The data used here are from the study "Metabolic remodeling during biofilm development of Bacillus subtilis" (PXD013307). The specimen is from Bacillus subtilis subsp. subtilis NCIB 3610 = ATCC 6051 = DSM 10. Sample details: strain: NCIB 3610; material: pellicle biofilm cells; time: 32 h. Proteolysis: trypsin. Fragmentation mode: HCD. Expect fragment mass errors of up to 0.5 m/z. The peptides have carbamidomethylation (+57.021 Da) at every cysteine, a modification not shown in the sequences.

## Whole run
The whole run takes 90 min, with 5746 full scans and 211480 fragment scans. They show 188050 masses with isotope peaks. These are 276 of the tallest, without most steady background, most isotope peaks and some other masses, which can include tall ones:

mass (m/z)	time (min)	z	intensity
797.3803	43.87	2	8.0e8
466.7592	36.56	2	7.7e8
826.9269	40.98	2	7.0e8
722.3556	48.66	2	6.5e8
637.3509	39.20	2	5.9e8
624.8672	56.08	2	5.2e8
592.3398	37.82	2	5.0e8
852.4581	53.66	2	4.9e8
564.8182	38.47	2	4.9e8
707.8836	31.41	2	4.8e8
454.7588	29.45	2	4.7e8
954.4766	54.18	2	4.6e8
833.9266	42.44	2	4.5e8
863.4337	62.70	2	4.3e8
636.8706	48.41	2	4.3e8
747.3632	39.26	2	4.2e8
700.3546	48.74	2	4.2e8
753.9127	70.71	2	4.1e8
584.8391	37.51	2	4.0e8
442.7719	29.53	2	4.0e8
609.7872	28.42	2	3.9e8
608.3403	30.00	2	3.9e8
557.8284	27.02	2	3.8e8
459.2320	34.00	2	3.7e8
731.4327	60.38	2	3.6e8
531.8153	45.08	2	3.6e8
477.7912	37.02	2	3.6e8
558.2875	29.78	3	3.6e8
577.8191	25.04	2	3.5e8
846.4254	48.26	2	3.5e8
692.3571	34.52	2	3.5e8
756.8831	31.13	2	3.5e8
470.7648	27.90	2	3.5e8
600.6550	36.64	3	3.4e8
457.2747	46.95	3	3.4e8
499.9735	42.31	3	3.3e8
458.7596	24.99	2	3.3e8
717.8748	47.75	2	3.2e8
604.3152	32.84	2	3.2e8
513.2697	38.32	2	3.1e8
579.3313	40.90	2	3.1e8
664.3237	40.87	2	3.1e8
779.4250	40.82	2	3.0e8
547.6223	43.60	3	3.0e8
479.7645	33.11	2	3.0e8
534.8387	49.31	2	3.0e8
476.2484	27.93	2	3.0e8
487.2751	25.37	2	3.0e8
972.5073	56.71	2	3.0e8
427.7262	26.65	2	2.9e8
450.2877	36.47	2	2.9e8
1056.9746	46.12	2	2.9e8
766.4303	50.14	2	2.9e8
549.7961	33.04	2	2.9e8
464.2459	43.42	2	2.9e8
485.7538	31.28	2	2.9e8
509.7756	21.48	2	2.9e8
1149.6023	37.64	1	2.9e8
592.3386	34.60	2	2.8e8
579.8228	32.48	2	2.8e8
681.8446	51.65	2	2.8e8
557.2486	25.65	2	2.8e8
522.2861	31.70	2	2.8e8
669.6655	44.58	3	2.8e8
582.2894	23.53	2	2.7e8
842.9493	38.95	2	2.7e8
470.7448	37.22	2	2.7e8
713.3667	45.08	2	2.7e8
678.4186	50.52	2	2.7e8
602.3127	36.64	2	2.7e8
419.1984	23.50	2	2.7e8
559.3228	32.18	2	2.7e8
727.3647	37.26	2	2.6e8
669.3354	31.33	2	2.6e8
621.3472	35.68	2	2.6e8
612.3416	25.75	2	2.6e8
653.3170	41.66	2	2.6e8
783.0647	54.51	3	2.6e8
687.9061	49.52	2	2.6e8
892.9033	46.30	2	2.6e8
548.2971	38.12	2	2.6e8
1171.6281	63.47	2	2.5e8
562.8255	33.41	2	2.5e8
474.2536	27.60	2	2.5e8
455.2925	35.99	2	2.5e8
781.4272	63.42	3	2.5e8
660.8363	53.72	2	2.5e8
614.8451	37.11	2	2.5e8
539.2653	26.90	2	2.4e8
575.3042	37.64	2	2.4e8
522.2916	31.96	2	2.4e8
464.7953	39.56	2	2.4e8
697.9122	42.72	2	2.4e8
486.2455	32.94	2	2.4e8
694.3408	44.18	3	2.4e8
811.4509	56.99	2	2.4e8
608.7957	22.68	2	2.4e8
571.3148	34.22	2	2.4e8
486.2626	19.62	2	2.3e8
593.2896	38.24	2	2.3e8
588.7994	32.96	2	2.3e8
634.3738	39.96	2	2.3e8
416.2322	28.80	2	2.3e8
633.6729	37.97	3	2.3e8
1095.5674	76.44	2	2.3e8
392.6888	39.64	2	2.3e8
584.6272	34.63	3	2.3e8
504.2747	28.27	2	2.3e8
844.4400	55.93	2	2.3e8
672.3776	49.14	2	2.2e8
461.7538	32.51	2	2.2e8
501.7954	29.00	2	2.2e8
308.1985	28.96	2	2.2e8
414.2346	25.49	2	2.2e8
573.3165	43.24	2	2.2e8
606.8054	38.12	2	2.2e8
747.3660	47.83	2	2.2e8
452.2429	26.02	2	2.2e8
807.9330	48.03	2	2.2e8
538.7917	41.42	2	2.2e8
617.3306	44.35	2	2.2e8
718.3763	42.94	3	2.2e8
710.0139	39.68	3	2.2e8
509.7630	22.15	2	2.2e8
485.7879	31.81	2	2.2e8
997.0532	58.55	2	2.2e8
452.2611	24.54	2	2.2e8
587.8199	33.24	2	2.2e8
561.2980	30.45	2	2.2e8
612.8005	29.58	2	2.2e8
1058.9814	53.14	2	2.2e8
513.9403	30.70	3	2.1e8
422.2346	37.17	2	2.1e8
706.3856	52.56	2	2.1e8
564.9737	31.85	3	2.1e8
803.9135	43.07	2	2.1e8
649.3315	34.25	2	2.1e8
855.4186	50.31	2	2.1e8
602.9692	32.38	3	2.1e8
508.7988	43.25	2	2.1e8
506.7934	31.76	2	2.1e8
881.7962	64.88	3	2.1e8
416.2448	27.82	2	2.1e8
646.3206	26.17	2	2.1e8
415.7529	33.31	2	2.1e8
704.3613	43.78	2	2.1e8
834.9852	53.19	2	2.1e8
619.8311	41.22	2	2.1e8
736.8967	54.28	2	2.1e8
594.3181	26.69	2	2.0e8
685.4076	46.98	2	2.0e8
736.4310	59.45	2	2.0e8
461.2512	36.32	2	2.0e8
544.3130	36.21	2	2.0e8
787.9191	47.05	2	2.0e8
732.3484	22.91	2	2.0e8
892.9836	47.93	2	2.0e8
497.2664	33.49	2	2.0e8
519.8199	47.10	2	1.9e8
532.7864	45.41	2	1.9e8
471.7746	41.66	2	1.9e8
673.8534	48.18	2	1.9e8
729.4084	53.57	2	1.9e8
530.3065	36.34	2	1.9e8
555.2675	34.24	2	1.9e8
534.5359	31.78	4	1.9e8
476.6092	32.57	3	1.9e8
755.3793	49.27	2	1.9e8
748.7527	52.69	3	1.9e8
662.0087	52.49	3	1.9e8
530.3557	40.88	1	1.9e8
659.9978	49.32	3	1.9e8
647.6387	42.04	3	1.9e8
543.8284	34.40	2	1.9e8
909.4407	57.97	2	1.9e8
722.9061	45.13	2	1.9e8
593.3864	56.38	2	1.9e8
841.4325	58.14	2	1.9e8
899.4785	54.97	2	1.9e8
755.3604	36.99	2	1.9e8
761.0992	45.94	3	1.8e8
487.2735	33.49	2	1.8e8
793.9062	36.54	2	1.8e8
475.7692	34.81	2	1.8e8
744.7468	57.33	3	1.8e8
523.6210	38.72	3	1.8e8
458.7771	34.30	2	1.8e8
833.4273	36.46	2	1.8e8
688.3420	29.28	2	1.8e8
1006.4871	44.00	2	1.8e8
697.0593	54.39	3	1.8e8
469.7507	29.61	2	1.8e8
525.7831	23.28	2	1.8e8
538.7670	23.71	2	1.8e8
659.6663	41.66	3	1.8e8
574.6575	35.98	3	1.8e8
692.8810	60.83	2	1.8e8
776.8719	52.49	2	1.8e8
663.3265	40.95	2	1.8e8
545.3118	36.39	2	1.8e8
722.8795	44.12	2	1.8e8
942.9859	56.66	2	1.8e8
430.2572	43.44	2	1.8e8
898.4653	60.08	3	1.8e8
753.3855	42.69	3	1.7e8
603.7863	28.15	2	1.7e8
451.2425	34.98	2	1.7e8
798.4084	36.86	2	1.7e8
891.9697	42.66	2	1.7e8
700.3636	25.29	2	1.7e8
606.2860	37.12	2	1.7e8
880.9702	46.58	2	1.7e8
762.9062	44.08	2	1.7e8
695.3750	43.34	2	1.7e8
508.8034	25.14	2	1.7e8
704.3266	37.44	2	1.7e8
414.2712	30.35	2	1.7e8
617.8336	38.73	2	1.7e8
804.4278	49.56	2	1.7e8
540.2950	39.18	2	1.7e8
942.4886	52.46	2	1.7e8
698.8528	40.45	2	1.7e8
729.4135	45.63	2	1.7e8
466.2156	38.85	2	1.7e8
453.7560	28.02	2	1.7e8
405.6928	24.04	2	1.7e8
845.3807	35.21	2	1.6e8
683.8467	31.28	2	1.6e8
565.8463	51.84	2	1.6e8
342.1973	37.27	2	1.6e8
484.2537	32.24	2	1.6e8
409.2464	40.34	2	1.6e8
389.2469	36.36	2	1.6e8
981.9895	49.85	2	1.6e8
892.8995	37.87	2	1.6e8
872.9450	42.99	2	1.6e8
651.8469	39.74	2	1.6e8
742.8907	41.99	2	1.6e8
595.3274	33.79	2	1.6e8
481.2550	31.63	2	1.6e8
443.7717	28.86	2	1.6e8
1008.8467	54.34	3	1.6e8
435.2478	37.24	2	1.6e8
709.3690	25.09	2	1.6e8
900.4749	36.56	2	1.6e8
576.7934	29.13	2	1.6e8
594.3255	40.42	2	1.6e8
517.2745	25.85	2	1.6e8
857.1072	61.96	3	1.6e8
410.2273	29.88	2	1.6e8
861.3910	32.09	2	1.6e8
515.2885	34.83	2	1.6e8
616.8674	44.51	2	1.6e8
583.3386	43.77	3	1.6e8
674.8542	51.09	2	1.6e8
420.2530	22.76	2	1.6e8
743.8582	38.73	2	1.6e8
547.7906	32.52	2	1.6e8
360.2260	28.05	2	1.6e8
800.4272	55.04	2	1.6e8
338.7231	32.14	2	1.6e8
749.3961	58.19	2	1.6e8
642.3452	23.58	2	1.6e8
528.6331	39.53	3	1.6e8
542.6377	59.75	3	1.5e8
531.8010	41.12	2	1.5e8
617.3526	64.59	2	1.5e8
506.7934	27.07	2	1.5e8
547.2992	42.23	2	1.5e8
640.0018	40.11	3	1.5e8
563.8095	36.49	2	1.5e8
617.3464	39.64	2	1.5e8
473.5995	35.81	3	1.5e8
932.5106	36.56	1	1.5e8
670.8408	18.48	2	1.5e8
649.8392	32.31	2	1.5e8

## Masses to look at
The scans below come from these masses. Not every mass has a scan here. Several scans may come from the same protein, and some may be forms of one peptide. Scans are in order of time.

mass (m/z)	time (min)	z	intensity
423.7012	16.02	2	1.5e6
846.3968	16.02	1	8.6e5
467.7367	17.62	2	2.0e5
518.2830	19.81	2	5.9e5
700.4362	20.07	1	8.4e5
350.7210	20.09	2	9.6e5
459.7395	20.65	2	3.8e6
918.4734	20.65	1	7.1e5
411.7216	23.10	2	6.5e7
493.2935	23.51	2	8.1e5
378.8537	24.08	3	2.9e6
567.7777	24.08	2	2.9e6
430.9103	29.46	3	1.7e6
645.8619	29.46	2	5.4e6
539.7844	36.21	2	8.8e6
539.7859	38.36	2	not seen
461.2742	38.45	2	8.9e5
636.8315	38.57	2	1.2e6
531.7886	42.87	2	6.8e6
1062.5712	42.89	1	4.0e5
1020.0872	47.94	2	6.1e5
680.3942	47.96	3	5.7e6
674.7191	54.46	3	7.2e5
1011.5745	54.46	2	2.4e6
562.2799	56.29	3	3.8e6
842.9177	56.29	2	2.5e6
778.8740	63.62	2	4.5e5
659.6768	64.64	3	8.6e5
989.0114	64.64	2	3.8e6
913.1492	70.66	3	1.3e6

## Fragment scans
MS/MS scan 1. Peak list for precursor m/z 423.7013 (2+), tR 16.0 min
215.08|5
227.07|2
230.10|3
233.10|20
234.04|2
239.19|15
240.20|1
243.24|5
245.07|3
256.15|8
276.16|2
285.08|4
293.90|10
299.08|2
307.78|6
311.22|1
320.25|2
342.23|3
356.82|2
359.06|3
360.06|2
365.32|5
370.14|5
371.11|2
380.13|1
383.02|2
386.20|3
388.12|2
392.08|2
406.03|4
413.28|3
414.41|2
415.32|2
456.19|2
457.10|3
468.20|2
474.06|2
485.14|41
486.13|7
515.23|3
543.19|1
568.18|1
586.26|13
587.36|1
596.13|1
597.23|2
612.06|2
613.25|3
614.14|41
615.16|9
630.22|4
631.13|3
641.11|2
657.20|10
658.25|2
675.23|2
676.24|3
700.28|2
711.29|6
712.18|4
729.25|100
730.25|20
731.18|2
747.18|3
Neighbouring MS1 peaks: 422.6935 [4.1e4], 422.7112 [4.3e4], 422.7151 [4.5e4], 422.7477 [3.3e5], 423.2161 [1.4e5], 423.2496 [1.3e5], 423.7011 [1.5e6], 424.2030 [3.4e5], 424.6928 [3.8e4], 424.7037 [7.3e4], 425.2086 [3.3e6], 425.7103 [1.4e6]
Possible peptides:
- VRNDEDV (0.99)
Peak labels: 215.08 is y2-18, 233.10 is y2, 239.19 is b2-17, 256.15 is b2, 342.23 is a3, 370.14 is b3, 468.20 is b4-17, 485.14 is b4, 486.13 is b4 M+1, 586.26 is a5, 614.14 is b5, 615.16 is b5 M+1, 711.29 is b6-18, 729.25 is b6, 747.18 is y6

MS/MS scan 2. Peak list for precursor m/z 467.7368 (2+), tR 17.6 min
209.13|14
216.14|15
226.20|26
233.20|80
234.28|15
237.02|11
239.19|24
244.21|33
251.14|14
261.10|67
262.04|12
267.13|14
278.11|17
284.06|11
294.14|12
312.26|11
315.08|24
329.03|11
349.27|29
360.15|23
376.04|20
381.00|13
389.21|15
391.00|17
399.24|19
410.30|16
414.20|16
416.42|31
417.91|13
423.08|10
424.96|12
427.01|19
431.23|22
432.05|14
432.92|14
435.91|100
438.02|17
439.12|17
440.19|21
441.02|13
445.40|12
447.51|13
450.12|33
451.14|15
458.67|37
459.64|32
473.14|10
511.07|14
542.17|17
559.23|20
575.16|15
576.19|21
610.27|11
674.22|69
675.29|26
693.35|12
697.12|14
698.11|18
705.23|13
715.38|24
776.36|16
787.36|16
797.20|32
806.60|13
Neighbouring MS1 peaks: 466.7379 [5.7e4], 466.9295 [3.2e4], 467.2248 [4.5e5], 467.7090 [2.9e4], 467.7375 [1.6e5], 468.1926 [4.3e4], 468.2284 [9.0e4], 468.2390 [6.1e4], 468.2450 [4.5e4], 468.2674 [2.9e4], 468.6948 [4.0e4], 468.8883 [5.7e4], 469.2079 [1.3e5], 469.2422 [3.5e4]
Possible peptides:
- M[+15.9949]LDQAVNK (0.99)
Peak labels: 233.20 is a2, 261.10 is y2 or b2, 360.15 is y3, 376.04 is b3, 414.20 is y4-17, 431.23 is y4, 458.67 is precursor-18(2+), 559.23 is y5, 575.16 is b5, 674.22 is y6 or b6, 787.36 is y7

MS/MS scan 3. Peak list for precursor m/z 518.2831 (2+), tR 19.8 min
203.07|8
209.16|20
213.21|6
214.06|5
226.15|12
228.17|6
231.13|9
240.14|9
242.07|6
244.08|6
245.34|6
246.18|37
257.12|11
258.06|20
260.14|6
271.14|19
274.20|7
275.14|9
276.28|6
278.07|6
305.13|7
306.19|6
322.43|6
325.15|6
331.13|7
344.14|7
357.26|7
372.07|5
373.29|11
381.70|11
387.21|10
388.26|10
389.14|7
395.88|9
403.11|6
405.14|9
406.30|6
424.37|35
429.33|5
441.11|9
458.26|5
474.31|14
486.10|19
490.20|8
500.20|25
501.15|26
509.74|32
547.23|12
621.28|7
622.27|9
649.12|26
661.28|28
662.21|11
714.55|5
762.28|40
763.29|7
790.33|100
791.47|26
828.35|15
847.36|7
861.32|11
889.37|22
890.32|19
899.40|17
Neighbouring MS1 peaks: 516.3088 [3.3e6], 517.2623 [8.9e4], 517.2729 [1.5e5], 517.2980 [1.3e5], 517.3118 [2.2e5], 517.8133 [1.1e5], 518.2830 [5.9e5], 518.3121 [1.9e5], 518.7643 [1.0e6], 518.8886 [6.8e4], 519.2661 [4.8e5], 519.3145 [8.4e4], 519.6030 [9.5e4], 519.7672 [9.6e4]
Possible peptides:
- GRGYINEVK (0.95)
Peak labels: 214.06 is b2, 228.17 is y2-18, 246.18 is y2, 271.14 is b3, 357.26 is y3-18, 547.23 is b5, 661.28 is b6, 662.21 is b6 M+1, 790.33 is b7, 791.47 is b7 M+1, 889.37 is b8

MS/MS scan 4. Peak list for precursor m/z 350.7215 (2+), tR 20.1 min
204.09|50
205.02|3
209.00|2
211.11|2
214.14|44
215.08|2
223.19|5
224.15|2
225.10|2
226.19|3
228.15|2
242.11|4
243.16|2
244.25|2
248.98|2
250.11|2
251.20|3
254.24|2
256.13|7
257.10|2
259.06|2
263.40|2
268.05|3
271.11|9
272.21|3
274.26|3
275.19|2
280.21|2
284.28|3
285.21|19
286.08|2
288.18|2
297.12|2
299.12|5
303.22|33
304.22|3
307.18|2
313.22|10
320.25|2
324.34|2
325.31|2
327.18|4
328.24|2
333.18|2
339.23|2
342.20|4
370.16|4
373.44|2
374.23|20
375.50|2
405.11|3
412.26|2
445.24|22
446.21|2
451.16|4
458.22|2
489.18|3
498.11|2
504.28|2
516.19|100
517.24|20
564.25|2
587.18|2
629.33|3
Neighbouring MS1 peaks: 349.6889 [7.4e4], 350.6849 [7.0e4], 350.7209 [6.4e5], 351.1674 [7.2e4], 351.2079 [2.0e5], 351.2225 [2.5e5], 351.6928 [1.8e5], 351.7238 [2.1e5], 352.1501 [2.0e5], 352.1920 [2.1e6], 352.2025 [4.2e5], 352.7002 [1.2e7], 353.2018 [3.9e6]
Possible peptides:
- AIAAAVGK (0.99)
Peak labels: 204.09 is y2, 228.15 is a3, 256.13 is b3, 285.21 is y3-18, 303.22 is y3, 327.18 is b4, 374.23 is y4, 445.24 is y5, 446.21 is y5 M+1, 516.19 is y6, 517.24 is y6 M+1, 629.33 is y7

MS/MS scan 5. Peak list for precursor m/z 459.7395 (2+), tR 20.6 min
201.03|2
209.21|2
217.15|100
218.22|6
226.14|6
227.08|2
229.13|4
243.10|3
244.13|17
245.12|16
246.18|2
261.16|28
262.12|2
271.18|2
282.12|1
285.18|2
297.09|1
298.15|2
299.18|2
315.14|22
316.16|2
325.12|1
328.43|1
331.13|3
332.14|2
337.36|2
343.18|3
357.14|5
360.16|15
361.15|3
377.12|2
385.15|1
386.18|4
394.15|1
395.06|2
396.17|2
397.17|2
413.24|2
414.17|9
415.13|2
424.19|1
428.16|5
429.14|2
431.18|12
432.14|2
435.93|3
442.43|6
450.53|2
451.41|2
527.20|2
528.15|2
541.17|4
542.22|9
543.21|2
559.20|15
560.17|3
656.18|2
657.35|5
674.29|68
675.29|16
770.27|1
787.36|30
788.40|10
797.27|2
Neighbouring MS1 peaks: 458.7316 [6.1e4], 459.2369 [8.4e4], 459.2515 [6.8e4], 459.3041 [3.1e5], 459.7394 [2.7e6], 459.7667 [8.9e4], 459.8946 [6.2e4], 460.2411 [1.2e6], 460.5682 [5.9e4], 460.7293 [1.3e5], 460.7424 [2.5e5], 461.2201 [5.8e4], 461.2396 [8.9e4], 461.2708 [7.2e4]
Possible peptides:
- MLDQAVNK (0.99)
Peak labels: 217.15 is a2, 243.10 is y2-18, 244.13 is y2-17, 245.12 is b2, 261.16 is y2, 343.18 is y3-17, 360.16 is y3 or b3, 413.24 is y4-18, 414.17 is y4-17, 415.13 is y4-17 M+1, 431.18 is y4, 432.14 is y4 M+1, 541.17 is b5-18, 542.22 is b5-17 or y5-17, 559.20 is b5 or y5, 657.35 is y6-17, 674.29 is y6, 675.29 is y6 M+1, 787.36 is y7, 788.40 is y7 M+1

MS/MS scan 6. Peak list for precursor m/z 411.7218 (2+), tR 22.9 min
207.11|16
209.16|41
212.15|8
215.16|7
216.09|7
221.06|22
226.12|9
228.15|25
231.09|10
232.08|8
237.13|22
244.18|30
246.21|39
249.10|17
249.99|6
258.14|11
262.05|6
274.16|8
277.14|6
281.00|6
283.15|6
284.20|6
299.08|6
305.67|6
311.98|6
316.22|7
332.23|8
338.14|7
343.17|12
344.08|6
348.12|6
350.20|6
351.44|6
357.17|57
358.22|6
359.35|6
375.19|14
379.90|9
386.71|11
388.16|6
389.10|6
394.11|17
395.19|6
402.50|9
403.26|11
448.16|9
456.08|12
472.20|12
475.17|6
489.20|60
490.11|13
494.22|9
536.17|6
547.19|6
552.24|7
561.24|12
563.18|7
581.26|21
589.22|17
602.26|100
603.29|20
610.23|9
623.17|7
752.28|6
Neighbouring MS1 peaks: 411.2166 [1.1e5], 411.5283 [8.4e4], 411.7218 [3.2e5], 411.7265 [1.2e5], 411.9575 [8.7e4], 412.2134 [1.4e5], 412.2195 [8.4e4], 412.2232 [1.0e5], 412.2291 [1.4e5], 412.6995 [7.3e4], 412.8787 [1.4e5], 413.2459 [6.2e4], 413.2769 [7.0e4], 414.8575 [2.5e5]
Possible peptides:
- GYINEVK (0.65)
- something else (0.35)
Peak labels: 221.06 is b2, 228.15 is y2-18, 246.21 is y2, 316.22 is b3-18, 357.17 is y3-18, 375.19 is y3, 448.16 is b4, 472.20 is y4-17, 489.20 is y4, 490.11 is y4 M+1, 602.26 is y5, 603.29 is y5 M+1

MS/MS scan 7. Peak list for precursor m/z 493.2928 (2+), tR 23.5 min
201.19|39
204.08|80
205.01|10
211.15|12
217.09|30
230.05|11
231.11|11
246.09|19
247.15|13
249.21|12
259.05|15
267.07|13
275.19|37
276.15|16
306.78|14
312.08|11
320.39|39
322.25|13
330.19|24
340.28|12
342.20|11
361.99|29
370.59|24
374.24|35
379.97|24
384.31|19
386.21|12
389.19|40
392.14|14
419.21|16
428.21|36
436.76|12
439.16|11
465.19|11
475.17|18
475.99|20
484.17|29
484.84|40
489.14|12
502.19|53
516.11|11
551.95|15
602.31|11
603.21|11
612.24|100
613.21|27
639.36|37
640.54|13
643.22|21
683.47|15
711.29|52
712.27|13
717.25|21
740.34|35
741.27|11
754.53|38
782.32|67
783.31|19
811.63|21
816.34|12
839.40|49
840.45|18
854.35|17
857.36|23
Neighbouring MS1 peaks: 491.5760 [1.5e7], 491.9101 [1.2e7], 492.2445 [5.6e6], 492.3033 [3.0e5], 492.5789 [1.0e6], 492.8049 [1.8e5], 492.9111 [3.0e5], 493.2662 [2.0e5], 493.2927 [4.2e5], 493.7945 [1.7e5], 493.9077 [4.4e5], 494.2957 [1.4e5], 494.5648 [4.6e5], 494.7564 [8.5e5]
Possible peptides: no peptide assigned

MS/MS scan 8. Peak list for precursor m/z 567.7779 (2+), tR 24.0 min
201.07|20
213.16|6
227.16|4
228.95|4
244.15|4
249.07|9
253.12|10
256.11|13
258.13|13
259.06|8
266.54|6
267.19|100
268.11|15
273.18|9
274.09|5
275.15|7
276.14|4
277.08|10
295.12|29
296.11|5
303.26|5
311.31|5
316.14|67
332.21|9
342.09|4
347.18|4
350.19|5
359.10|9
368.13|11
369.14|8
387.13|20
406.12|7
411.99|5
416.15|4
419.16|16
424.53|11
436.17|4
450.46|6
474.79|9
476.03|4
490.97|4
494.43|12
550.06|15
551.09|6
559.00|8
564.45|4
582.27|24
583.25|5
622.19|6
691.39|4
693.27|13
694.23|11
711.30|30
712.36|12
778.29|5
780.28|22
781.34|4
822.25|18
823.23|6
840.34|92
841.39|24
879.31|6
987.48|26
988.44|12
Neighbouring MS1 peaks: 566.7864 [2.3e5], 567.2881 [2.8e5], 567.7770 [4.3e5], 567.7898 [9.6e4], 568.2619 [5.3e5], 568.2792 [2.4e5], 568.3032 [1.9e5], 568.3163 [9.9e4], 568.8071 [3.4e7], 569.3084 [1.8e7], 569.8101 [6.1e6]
Possible peptides:
- FFEEYSGKK (0.99)
Peak labels: 258.13 is y2-17, 267.19 is a2, 275.15 is y2, 277.08 is b2-18, 295.12 is b2, 332.21 is y3, 406.12 is b3-18, 419.16 is y4, 494.43 is y8(2+), 582.27 is y5, 583.25 is y5 M+1, 711.30 is y6, 712.36 is y6 M+1, 840.34 is y7, 841.39 is y7 M+1, 987.48 is y8, 988.44 is b8

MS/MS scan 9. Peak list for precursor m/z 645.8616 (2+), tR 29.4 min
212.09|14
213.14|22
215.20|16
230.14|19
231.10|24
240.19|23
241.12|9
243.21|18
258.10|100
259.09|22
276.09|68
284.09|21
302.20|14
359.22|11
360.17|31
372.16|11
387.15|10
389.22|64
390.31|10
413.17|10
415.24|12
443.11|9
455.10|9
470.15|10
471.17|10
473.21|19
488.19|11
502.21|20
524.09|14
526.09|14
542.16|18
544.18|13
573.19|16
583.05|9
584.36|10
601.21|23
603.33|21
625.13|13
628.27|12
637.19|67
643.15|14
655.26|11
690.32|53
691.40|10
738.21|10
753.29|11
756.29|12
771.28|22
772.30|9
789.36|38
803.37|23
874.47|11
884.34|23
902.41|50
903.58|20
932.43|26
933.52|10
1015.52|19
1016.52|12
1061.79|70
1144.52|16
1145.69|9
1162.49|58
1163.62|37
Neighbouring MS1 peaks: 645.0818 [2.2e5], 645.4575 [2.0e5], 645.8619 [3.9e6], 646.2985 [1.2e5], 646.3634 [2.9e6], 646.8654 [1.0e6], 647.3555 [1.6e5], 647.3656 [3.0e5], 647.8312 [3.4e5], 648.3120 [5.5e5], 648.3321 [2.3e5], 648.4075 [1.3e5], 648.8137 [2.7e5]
Possible peptides:
- KTEEISTIIEK (0.99)
Peak labels: 212.09 is b2-18, 213.14 is b2-17, 230.14 is b2, 258.10 is y2-18, 276.09 is y2, 302.20 is y5(2+), 359.22 is b3, 372.16 is y3-17, 389.22 is y3, 390.31 is y3 M+1, 470.15 is b4-18, 471.17 is b4-17, 488.19 is b4, 502.21 is y4, 601.21 is b5, 603.33 is y5, 637.19 is precursor-18(2+), 690.32 is y6, 691.40 is y6 M+1, 771.28 is b7-18, 789.36 is b7, 803.37 is y7, 884.34 is b8-18, 902.41 is b8, 903.58 is b8 M+1, 932.43 is y8, 933.52 is y8 M+1, 1015.52 is b9, 1016.52 is b9 M+1, 1144.52 is b10, 1145.69 is b10 M+1, 1162.49 is y10, 1163.62 is y10 M+1

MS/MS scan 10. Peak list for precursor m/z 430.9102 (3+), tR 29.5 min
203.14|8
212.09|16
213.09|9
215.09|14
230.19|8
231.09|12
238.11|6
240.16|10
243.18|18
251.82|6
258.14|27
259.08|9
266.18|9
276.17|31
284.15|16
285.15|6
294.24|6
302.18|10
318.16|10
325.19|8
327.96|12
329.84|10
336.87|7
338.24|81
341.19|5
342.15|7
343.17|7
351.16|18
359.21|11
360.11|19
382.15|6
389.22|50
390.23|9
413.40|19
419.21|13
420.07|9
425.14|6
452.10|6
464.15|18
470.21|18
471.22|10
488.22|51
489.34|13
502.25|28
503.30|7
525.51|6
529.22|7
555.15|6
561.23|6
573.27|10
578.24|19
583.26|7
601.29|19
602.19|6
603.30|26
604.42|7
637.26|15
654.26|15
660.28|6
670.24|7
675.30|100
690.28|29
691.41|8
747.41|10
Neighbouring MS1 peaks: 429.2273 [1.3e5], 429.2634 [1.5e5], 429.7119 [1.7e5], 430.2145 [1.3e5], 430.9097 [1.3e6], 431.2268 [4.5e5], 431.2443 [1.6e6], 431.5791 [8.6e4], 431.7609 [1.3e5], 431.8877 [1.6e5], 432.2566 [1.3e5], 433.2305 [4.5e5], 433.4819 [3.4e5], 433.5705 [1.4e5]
Same neutral mass as scan 9, in a different charge state and at about the same time. The peaks in common include scan 9's b4, b5, y2, y3, y4, y5, y5(2+) and y6.
Possible peptides:
- KTEEISTIIEK (0.99)
Peak labels: 212.09 is b2-18, 230.19 is b2, 251.82 is y4(2+), 258.14 is y2-18, 276.17 is y2, 302.18 is y5(2+), 341.19 is b3-18, 342.15 is b3-17, 359.21 is b3, 389.22 is y3, 390.23 is y3 M+1, 470.21 is b4-18, 488.22 is b4, 489.34 is b4 M+1, 502.25 is y4, 503.30 is y4 M+1, 583.26 is b5-18, 601.29 is b5, 602.19 is b5 M+1, 603.30 is y5, 604.42 is y5 M+1, 690.28 is y6, 691.41 is y6 M+1

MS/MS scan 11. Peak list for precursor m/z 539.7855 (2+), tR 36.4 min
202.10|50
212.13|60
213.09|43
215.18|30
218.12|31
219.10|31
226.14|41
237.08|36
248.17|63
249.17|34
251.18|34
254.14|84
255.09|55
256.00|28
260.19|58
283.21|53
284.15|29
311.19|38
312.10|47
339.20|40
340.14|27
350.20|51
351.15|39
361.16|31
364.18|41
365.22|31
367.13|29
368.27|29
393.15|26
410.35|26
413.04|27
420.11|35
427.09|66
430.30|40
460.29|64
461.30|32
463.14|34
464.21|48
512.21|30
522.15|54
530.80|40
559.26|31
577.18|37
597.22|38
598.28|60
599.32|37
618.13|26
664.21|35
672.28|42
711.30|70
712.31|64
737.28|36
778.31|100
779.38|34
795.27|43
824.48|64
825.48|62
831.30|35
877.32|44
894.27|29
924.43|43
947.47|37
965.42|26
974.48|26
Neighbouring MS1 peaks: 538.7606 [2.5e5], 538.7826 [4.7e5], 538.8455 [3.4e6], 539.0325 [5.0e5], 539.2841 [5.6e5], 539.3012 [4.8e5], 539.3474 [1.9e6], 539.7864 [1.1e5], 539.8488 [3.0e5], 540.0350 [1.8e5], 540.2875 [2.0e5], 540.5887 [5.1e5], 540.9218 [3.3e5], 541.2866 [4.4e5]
Possible peptides:
- MGAM[+15.9949]IVELAK (0.85)
- M[+15.9949]GAMIVELAK (0.05)
Peak labels under the best match: 218.12 is y2, 260.19 is b3, 410.35 is y7(2+), 460.29 is y4, 530.80 is precursor-18(2+), 559.26 is y5, 672.28 is y6, 947.47 is y9

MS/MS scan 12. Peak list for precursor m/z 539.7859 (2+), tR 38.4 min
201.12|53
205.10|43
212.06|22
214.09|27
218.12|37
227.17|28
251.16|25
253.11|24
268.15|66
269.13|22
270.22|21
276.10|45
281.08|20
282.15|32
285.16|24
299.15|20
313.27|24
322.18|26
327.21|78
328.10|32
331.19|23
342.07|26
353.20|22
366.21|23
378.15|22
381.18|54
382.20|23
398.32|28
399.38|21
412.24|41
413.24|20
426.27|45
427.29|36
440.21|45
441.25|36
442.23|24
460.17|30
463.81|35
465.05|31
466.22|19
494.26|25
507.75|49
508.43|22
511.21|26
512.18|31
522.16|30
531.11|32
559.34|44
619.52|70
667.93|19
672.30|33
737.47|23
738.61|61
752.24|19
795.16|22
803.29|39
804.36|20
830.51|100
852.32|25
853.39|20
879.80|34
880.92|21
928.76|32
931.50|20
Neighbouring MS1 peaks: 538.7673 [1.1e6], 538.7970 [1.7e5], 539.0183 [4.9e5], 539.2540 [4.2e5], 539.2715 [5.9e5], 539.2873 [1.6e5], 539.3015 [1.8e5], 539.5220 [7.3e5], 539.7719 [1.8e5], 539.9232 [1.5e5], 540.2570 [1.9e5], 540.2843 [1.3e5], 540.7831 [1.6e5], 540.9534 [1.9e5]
The same precursor as scan 11, but 2 min later. A modification may sit on another residue here, which would move the fragments between the two sites. Recurring here: scan 11's y2, y4, y5 and y6.
Possible peptides:
- M[+15.9949]GAMIVELAK (0.99)
Peak labels: 205.10 is b2, 218.12 is y2, 276.10 is b3, 313.27 is y3-18, 331.19 is y3, 460.17 is y4, 531.11 is precursor-18(2+), 559.34 is y5, 672.30 is y6, 803.29 is y7, 804.36 is y7 M+1, 931.50 is y9

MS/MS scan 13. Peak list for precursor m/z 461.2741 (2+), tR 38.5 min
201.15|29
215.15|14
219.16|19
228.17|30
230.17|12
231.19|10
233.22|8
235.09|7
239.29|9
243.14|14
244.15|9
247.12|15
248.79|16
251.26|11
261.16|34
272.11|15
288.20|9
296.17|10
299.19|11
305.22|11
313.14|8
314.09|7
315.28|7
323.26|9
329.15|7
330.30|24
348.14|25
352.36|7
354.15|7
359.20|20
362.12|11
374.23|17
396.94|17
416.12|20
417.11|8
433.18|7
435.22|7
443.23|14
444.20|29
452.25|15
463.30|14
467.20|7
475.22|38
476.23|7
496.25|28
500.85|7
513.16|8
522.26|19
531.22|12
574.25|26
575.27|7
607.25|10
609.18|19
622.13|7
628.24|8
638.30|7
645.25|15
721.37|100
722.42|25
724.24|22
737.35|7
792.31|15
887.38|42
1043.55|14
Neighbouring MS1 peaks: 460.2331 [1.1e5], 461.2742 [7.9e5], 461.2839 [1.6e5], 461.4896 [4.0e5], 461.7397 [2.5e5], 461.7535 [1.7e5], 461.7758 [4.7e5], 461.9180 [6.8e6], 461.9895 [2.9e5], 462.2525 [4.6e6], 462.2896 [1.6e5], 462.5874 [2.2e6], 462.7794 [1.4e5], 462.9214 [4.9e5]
Possible peptides:
- SIFVTLNK (0.90)
Peak labels: 201.15 is b2, 243.14 is y2-18, 261.16 is y2, 348.14 is b3, 352.36 is y6-18(2+), 374.23 is y3, 452.25 is precursor-18(2+), 475.22 is y4, 476.23 is y4 M+1, 574.25 is y5, 575.27 is y5 M+1, 721.37 is y6, 722.42 is y6 M+1

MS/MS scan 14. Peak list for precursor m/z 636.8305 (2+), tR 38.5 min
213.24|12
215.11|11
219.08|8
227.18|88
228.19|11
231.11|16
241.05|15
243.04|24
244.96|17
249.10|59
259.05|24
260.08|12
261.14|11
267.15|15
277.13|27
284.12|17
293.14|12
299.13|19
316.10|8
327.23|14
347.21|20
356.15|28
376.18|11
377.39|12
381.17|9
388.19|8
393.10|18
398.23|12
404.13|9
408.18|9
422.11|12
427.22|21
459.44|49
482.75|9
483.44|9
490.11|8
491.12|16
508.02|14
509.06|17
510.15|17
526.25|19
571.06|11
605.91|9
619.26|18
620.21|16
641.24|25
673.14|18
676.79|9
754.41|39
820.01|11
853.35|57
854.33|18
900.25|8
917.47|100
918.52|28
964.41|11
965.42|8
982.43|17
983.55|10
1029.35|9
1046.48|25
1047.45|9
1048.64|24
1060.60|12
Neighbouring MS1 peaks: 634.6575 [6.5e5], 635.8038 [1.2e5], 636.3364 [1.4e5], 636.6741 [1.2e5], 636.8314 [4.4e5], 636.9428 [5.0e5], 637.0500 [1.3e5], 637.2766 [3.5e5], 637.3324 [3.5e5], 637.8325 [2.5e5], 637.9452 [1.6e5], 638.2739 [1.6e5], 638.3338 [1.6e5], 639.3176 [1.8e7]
Possible peptides:
- ILEPM[+15.9949]YYSLK (0.99)
Peak labels: 227.18 is b2, 347.21 is y3, 356.15 is b3, 459.44 is y7(2+), 900.25 is y7-17, 917.47 is y7, 918.52 is y7 M+1, 1046.48 is y8, 1047.45 is y8 M+1

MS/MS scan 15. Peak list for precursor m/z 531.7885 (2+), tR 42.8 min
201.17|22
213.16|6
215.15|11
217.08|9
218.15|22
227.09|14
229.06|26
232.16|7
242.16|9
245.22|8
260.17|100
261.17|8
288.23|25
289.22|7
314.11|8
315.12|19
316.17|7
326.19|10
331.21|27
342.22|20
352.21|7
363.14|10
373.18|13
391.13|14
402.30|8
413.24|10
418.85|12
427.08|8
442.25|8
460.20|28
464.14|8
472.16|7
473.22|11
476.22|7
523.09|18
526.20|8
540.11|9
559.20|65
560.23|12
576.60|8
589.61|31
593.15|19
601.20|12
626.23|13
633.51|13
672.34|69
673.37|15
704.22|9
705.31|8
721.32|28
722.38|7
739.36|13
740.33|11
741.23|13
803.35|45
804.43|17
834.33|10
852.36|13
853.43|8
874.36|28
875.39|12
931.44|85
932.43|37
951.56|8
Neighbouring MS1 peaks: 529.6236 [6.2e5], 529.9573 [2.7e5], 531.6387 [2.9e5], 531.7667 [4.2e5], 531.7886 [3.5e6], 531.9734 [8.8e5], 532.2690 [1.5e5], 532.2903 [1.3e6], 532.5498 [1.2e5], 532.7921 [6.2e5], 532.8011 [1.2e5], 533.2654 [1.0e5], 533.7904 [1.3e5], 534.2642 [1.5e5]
Compared with scan 11, the neutral mass is about 15.99 Da lighter. Recurring here: scan 11's b3, y2, y4, y5 and y6. Shifted by that mass, divided by the ion's charge: that scan's y7(2+) to 402.30, y9 to 931.44.
Possible peptides:
- MGAMIVELAK (0.99)
Peak labels: 218.15 is y2, 232.16 is a3, 242.16 is b3-18, 260.17 is b3, 314.11 is y3-17, 331.21 is y3, 363.14 is a4, 373.18 is b4-18, 391.13 is b4, 402.30 is y7(2+), 442.25 is y4-18, 460.20 is y4, 476.22 is a5, 559.20 is y5, 560.23 is y5 M+1, 672.34 is y6, 673.37 is y6 M+1, 803.35 is y7, 804.43 is y7 M+1, 874.36 is y8, 875.39 is y8 M+1, 931.44 is y9, 932.43 is y9 M+1

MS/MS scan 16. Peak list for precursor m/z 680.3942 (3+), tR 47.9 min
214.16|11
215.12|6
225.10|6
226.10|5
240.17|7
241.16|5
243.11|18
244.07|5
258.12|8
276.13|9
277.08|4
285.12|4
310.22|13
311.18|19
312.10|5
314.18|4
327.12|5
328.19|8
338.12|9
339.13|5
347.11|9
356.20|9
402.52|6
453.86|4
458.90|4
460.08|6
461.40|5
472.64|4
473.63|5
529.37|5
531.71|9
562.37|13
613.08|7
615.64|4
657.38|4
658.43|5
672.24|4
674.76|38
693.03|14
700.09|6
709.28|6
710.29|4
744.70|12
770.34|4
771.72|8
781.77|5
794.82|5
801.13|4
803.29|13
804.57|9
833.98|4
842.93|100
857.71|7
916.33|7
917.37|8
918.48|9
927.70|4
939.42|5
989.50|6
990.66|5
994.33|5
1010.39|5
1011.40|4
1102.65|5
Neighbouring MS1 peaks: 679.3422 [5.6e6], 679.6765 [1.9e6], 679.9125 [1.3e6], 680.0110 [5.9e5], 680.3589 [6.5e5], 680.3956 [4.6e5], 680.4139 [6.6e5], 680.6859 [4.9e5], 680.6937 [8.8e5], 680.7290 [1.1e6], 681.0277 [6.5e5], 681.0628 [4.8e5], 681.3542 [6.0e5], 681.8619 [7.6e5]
Possible peptides:
- QGGIPVIRPLQGTVYLAEK (0.99)
Peak labels: 225.10 is b3-18, 243.11 is b3, 258.12 is y2-18, 276.13 is y2, 328.19 is a4, 338.12 is b4-18, 347.11 is y3, 356.20 is b4, 562.37 is y15(3+), 674.76 is precursor-18(3+), 744.70 is y13(2+), 842.93 is y15(2+), 918.48 is b9 or y17-18(2+), 927.70 is y17(2+)

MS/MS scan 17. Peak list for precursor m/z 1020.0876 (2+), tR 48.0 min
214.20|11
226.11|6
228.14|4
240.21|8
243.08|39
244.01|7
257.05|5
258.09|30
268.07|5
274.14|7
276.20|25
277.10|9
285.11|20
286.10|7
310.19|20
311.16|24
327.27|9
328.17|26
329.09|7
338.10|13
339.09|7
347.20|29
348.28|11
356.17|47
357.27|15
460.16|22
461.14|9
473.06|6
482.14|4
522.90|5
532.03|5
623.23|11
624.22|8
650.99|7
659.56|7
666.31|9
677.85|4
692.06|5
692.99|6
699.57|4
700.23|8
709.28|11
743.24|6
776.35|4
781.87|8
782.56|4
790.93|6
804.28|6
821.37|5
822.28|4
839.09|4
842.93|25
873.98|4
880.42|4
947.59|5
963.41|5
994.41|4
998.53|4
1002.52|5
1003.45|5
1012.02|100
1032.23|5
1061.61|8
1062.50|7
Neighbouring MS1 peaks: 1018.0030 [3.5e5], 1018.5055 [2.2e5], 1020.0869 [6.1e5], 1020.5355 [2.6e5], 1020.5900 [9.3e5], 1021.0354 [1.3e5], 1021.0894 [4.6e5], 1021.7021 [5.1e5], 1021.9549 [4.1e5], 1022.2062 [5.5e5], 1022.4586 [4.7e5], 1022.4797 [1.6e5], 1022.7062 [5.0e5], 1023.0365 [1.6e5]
Same neutral mass as scan 16, at another charge and at about the same time. Shared peaks include that scan's b3, b4, y2, y3 and y15(2+).
Possible peptides:
- QGGIPVIRPLQGTVYLAEK (0.99)
Peak labels: 226.11 is b3-17, 243.08 is b3, 258.09 is y2-18, 276.20 is y2, 328.17 is a4, 338.10 is b4-18, 347.20 is y3, 356.17 is b4, 357.27 is b4 M+1, 460.16 is y4, 461.14 is y4 M+1, 623.23 is y5, 821.37 is b8, 842.93 is y15(2+), 880.42 is y8, 1012.02 is precursor-17(2+)

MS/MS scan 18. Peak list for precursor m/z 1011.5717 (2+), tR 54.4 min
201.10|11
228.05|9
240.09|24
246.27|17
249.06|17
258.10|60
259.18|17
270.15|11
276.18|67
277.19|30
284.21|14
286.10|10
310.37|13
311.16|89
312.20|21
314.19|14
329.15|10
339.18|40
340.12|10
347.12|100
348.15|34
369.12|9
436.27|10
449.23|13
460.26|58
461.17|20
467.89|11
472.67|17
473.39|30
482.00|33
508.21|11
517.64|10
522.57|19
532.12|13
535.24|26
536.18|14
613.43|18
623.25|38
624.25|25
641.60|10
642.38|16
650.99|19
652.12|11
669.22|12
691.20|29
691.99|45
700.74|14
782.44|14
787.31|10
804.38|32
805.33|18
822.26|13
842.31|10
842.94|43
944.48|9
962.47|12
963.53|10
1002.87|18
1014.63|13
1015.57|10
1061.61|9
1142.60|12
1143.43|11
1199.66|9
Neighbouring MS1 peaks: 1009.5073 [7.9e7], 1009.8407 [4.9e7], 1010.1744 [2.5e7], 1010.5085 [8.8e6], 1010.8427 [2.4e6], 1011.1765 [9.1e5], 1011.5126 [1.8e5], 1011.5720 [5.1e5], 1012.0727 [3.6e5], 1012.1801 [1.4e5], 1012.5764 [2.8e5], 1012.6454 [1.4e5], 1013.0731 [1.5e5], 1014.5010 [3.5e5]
Compared with scan 17, this peptide measures about 17.03 Da lighter. Recurring here: scan 17's y2, y3, y4, y5 and y15(2+). Shifted by that mass: scan 17's b4 to 339.18, b8 to 804.38.
Possible peptides:
- [-17.0265]-QGGIPVIRPLQGTVYLAEK (0.99)
Peak labels: 258.10 is y2-18, 276.18 is y2, 311.16 is a4, 329.15 is y3-18, 339.18 is b4, 347.12 is y3, 436.27 is b5, 460.26 is y4, 461.17 is y4 M+1, 535.24 is b6, 623.25 is y5, 650.99 is b13(2+), 787.31 is b8-17, 804.38 is b8, 805.33 is b8 M+1, 842.94 is y15(2+), 1014.63 is b10, 1015.57 is b10 M+1, 1142.60 is b11, 1143.43 is b11 M+1, 1199.66 is b12

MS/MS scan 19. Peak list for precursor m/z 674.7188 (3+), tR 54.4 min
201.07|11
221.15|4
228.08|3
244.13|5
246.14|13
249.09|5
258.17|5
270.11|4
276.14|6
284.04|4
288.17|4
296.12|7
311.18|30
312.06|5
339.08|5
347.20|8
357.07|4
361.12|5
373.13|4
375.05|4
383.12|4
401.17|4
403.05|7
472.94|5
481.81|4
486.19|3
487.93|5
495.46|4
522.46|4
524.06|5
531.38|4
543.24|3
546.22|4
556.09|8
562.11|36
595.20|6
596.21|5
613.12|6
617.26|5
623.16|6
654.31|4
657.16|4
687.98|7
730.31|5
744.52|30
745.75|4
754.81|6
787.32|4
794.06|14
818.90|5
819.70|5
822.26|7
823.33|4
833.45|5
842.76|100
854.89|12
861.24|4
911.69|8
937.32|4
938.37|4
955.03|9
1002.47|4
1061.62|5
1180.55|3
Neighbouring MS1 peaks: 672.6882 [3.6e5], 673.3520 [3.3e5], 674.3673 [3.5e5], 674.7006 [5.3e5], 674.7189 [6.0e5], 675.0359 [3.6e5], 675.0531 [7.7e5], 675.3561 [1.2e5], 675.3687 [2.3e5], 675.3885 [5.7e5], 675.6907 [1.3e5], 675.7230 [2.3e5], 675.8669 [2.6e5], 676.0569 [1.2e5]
The same neutral mass as scan 18, in a different charge state and at about the same time. Recurring here: that scan's b4, y2, y3 and y15(2+).
Possible peptides:
- [-17.0265]-QGGIPVIRPLQGTVYLAEK (0.99)
Peak labels: 258.17 is y2-18, 276.14 is y2, 311.18 is a4, 339.08 is b4, 347.20 is y3, 562.11 is y15(3+), 687.98 is y12(2+), 744.52 is y13(2+), 794.06 is y14(2+), 842.76 is y15(2+)

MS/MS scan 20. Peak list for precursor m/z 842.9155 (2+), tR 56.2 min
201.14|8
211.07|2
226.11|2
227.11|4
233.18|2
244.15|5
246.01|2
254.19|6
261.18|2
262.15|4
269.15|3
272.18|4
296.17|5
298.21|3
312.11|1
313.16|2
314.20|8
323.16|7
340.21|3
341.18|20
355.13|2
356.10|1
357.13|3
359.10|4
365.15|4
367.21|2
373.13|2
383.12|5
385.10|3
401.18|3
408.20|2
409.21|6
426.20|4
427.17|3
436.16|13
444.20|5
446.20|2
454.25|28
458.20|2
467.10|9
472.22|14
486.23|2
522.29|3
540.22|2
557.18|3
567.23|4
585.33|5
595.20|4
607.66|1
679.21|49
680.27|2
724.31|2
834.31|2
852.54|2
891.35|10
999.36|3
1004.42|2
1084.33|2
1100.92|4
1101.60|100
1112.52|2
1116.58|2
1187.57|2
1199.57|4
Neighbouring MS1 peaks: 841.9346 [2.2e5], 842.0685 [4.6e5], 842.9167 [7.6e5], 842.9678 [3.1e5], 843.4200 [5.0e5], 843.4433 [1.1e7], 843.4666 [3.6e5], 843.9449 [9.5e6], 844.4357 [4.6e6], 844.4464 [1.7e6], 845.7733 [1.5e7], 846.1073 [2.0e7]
Possible peptides:
- KDEISLFQEWFDK (0.90)
Peak labels: 226.11 is b2-18, 227.11 is b2-17, 262.15 is y2, 355.13 is b3-18, 373.13 is b3, 409.21 is y3, 458.20 is a4, 472.22 is b8-18(2+), 595.20 is y4, 724.31 is y5, 852.54 is y6, 999.36 is y7, 1199.57 is y9

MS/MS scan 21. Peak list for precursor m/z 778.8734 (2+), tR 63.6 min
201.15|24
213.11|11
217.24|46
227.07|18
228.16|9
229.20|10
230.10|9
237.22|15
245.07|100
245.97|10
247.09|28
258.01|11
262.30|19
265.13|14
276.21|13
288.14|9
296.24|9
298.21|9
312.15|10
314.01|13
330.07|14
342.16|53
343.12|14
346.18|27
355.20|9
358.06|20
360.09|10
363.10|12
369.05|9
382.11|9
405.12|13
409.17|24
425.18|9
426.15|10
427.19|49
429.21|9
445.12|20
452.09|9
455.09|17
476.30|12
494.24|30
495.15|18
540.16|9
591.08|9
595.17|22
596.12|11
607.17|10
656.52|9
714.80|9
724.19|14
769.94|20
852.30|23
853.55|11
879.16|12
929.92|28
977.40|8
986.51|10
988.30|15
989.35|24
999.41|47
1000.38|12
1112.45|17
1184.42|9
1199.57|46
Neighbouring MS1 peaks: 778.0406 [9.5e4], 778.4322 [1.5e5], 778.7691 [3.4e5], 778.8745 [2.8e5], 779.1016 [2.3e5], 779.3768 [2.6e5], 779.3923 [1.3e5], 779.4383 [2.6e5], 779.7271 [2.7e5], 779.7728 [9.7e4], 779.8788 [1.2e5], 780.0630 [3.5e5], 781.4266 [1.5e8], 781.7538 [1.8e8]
Compared with scan 20, this peptide measures about 128.08 Da lighter. Shared peaks include that scan's y3, y4, y5, y6, y7 and y9. Moved by the same mass: scan 20's b3 to 245.07 (b2 here).
Possible peptides:
- DEISLFQEWFDK (0.90)
Peak labels: 227.07 is b2-18, 245.07 is b2, 330.07 is a3, 358.06 is b3, 409.17 is y3, 427.19 is b4-18 or y6(2+), 445.12 is b4, 540.16 is b5-18, 595.17 is y4, 596.12 is y4 M+1, 724.19 is y5, 769.94 is precursor-18(2+), 852.30 is y6, 999.41 is y7, 1000.38 is y7 M+1, 1112.45 is y8, 1199.57 is y9

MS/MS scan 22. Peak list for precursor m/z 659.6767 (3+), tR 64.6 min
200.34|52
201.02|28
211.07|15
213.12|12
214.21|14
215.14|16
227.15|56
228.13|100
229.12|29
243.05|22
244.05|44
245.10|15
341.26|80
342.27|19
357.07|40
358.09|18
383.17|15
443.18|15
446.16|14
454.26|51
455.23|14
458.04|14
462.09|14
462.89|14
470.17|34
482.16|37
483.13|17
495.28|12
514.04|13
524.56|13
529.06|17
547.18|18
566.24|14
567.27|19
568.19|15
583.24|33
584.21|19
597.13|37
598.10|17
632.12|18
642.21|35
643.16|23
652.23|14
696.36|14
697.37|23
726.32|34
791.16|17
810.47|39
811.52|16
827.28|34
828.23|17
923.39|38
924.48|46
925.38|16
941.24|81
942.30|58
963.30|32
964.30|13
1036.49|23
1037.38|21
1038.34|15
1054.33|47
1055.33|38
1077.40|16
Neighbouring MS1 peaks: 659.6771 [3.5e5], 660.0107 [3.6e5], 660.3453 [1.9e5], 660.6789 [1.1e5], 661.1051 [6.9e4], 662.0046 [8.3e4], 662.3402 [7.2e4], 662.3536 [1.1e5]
Possible peptides:
- NILLIDQILNTEDCFR (0.99)
Peak labels: 211.07 is b2-17, 228.13 is b2, 341.26 is b3, 454.26 is b4, 455.23 is b4 M+1, 482.16 is y3, 567.27 is b5, 597.13 is y4, 598.10 is y4 M+1, 726.32 is y5, 810.47 is b7, 811.52 is b7 M+1, 827.28 is y6, 828.23 is y6 M+1, 941.24 is y7, 942.30 is y7 M+1, 1036.49 is b9, 1054.33 is y8, 1055.33 is y8 M+1

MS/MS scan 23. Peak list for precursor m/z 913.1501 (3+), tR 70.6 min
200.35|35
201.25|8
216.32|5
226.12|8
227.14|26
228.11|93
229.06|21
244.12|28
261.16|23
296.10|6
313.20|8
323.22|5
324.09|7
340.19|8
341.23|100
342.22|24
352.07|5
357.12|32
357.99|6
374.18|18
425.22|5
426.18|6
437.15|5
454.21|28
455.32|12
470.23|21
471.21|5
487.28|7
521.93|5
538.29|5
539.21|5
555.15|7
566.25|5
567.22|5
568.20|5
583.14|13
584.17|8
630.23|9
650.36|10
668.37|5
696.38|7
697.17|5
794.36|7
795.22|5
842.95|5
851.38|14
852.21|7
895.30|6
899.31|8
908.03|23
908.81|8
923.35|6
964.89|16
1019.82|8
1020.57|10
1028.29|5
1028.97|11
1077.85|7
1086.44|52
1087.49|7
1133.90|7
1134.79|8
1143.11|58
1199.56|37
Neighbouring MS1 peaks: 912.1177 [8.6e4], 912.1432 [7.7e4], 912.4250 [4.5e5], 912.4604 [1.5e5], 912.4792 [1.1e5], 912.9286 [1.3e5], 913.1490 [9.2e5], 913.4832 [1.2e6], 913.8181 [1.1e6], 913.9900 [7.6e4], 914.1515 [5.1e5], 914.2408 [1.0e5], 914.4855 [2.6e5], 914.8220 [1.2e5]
Compared with scan 22, this peptide measures about 760.42 Da heavier. The peaks in common include scan 22's b2, b3 and b4.
Possible peptides:
- NILLIDQILNTEDCFREYILNK (0.99)
Peak labels: 228.11 is b2, 244.12 is y2-17 or y4(2+), 261.16 is y2, 313.20 is a3, 323.22 is b3-18, 324.09 is b3-17, 341.23 is b3, 374.18 is y3, 454.21 is b4, 455.32 is b4 M+1, 470.23 is y4-17, 471.21 is y4-17 M+1, 487.28 is y4, 650.36 is y5, 794.36 is y12(2+), 851.38 is y13(2+), 908.03 is y14(2+), 964.89 is y15(2+), 1028.97 is y16(2+), 1086.44 is y17(2+), 1199.56 is y19(2+)

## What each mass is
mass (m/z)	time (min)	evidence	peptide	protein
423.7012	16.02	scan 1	VRNDEDV	yobJ
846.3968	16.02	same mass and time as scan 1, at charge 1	VRNDEDV	yobJ
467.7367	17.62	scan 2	M[+15.9949]LDQAVNK	yobJ
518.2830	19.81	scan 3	GRGYINEVK	yjjA
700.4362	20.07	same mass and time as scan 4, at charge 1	AIAAAVGK	yjjA
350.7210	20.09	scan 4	AIAAAVGK	yjjA
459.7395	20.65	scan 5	MLDQAVNK	yobJ
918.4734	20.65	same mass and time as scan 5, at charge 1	MLDQAVNK	yobJ
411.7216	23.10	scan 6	GYINEVK (uncertain)	yjjA, if the peptide is right
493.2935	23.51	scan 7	unknown	-
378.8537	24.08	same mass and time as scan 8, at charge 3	FFEEYSGKK	yobJ
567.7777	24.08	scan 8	FFEEYSGKK	yobJ
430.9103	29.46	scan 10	KTEEISTIIEK	yjjA
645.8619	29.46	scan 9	KTEEISTIIEK	yjjA
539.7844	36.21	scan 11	MGAM[+15.9949]IVELAK (site uncertain)	yjjA
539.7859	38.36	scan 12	M[+15.9949]GAMIVELAK	yjjA
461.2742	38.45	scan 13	SIFVTLNK	yobJ
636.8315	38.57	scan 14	ILEPM[+15.9949]YYSLK	yobJ
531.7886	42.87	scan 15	MGAMIVELAK	yjjA
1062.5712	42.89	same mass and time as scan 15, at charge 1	MGAMIVELAK	yjjA
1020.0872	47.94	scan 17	QGGIPVIRPLQGTVYLAEK	yjjA
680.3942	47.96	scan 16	QGGIPVIRPLQGTVYLAEK	yjjA
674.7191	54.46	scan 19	[-17.0265]-QGGIPVIRPLQGTVYLAEK	yjjA
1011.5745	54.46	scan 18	[-17.0265]-QGGIPVIRPLQGTVYLAEK	yjjA
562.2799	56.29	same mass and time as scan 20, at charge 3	KDEISLFQEWFDK	yobJ
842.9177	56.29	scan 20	KDEISLFQEWFDK	yobJ
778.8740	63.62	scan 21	DEISLFQEWFDK	yobJ
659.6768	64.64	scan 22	NILLIDQILNTEDCFR	yobJ
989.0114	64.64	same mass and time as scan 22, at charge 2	NILLIDQILNTEDCFR	yobJ
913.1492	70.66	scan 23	NILLIDQILNTEDCFREYILNK	yobJ

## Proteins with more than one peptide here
- Scans 1, 2, 5, 8, 13, 14, 20, 21, 22 and 23: 9 peptides of Uncharacterized protein YobJ (yobJ, O34774). These scans cover residues 49-58, 76-84, 92-113, 127-134, 138-145, 235-247 and 274-280 of its 280 residues.
- Scans 3, 4, 9, 10, 11, 12, 15, 16, 17, 18 and 19: 5 peptides of Uncharacterized protein YjjA (yjjA, O34394). These scans cover residues 17-46, 211-219, 226-233 and 255-264 of its 270 residues. Scan 6 may belong here too.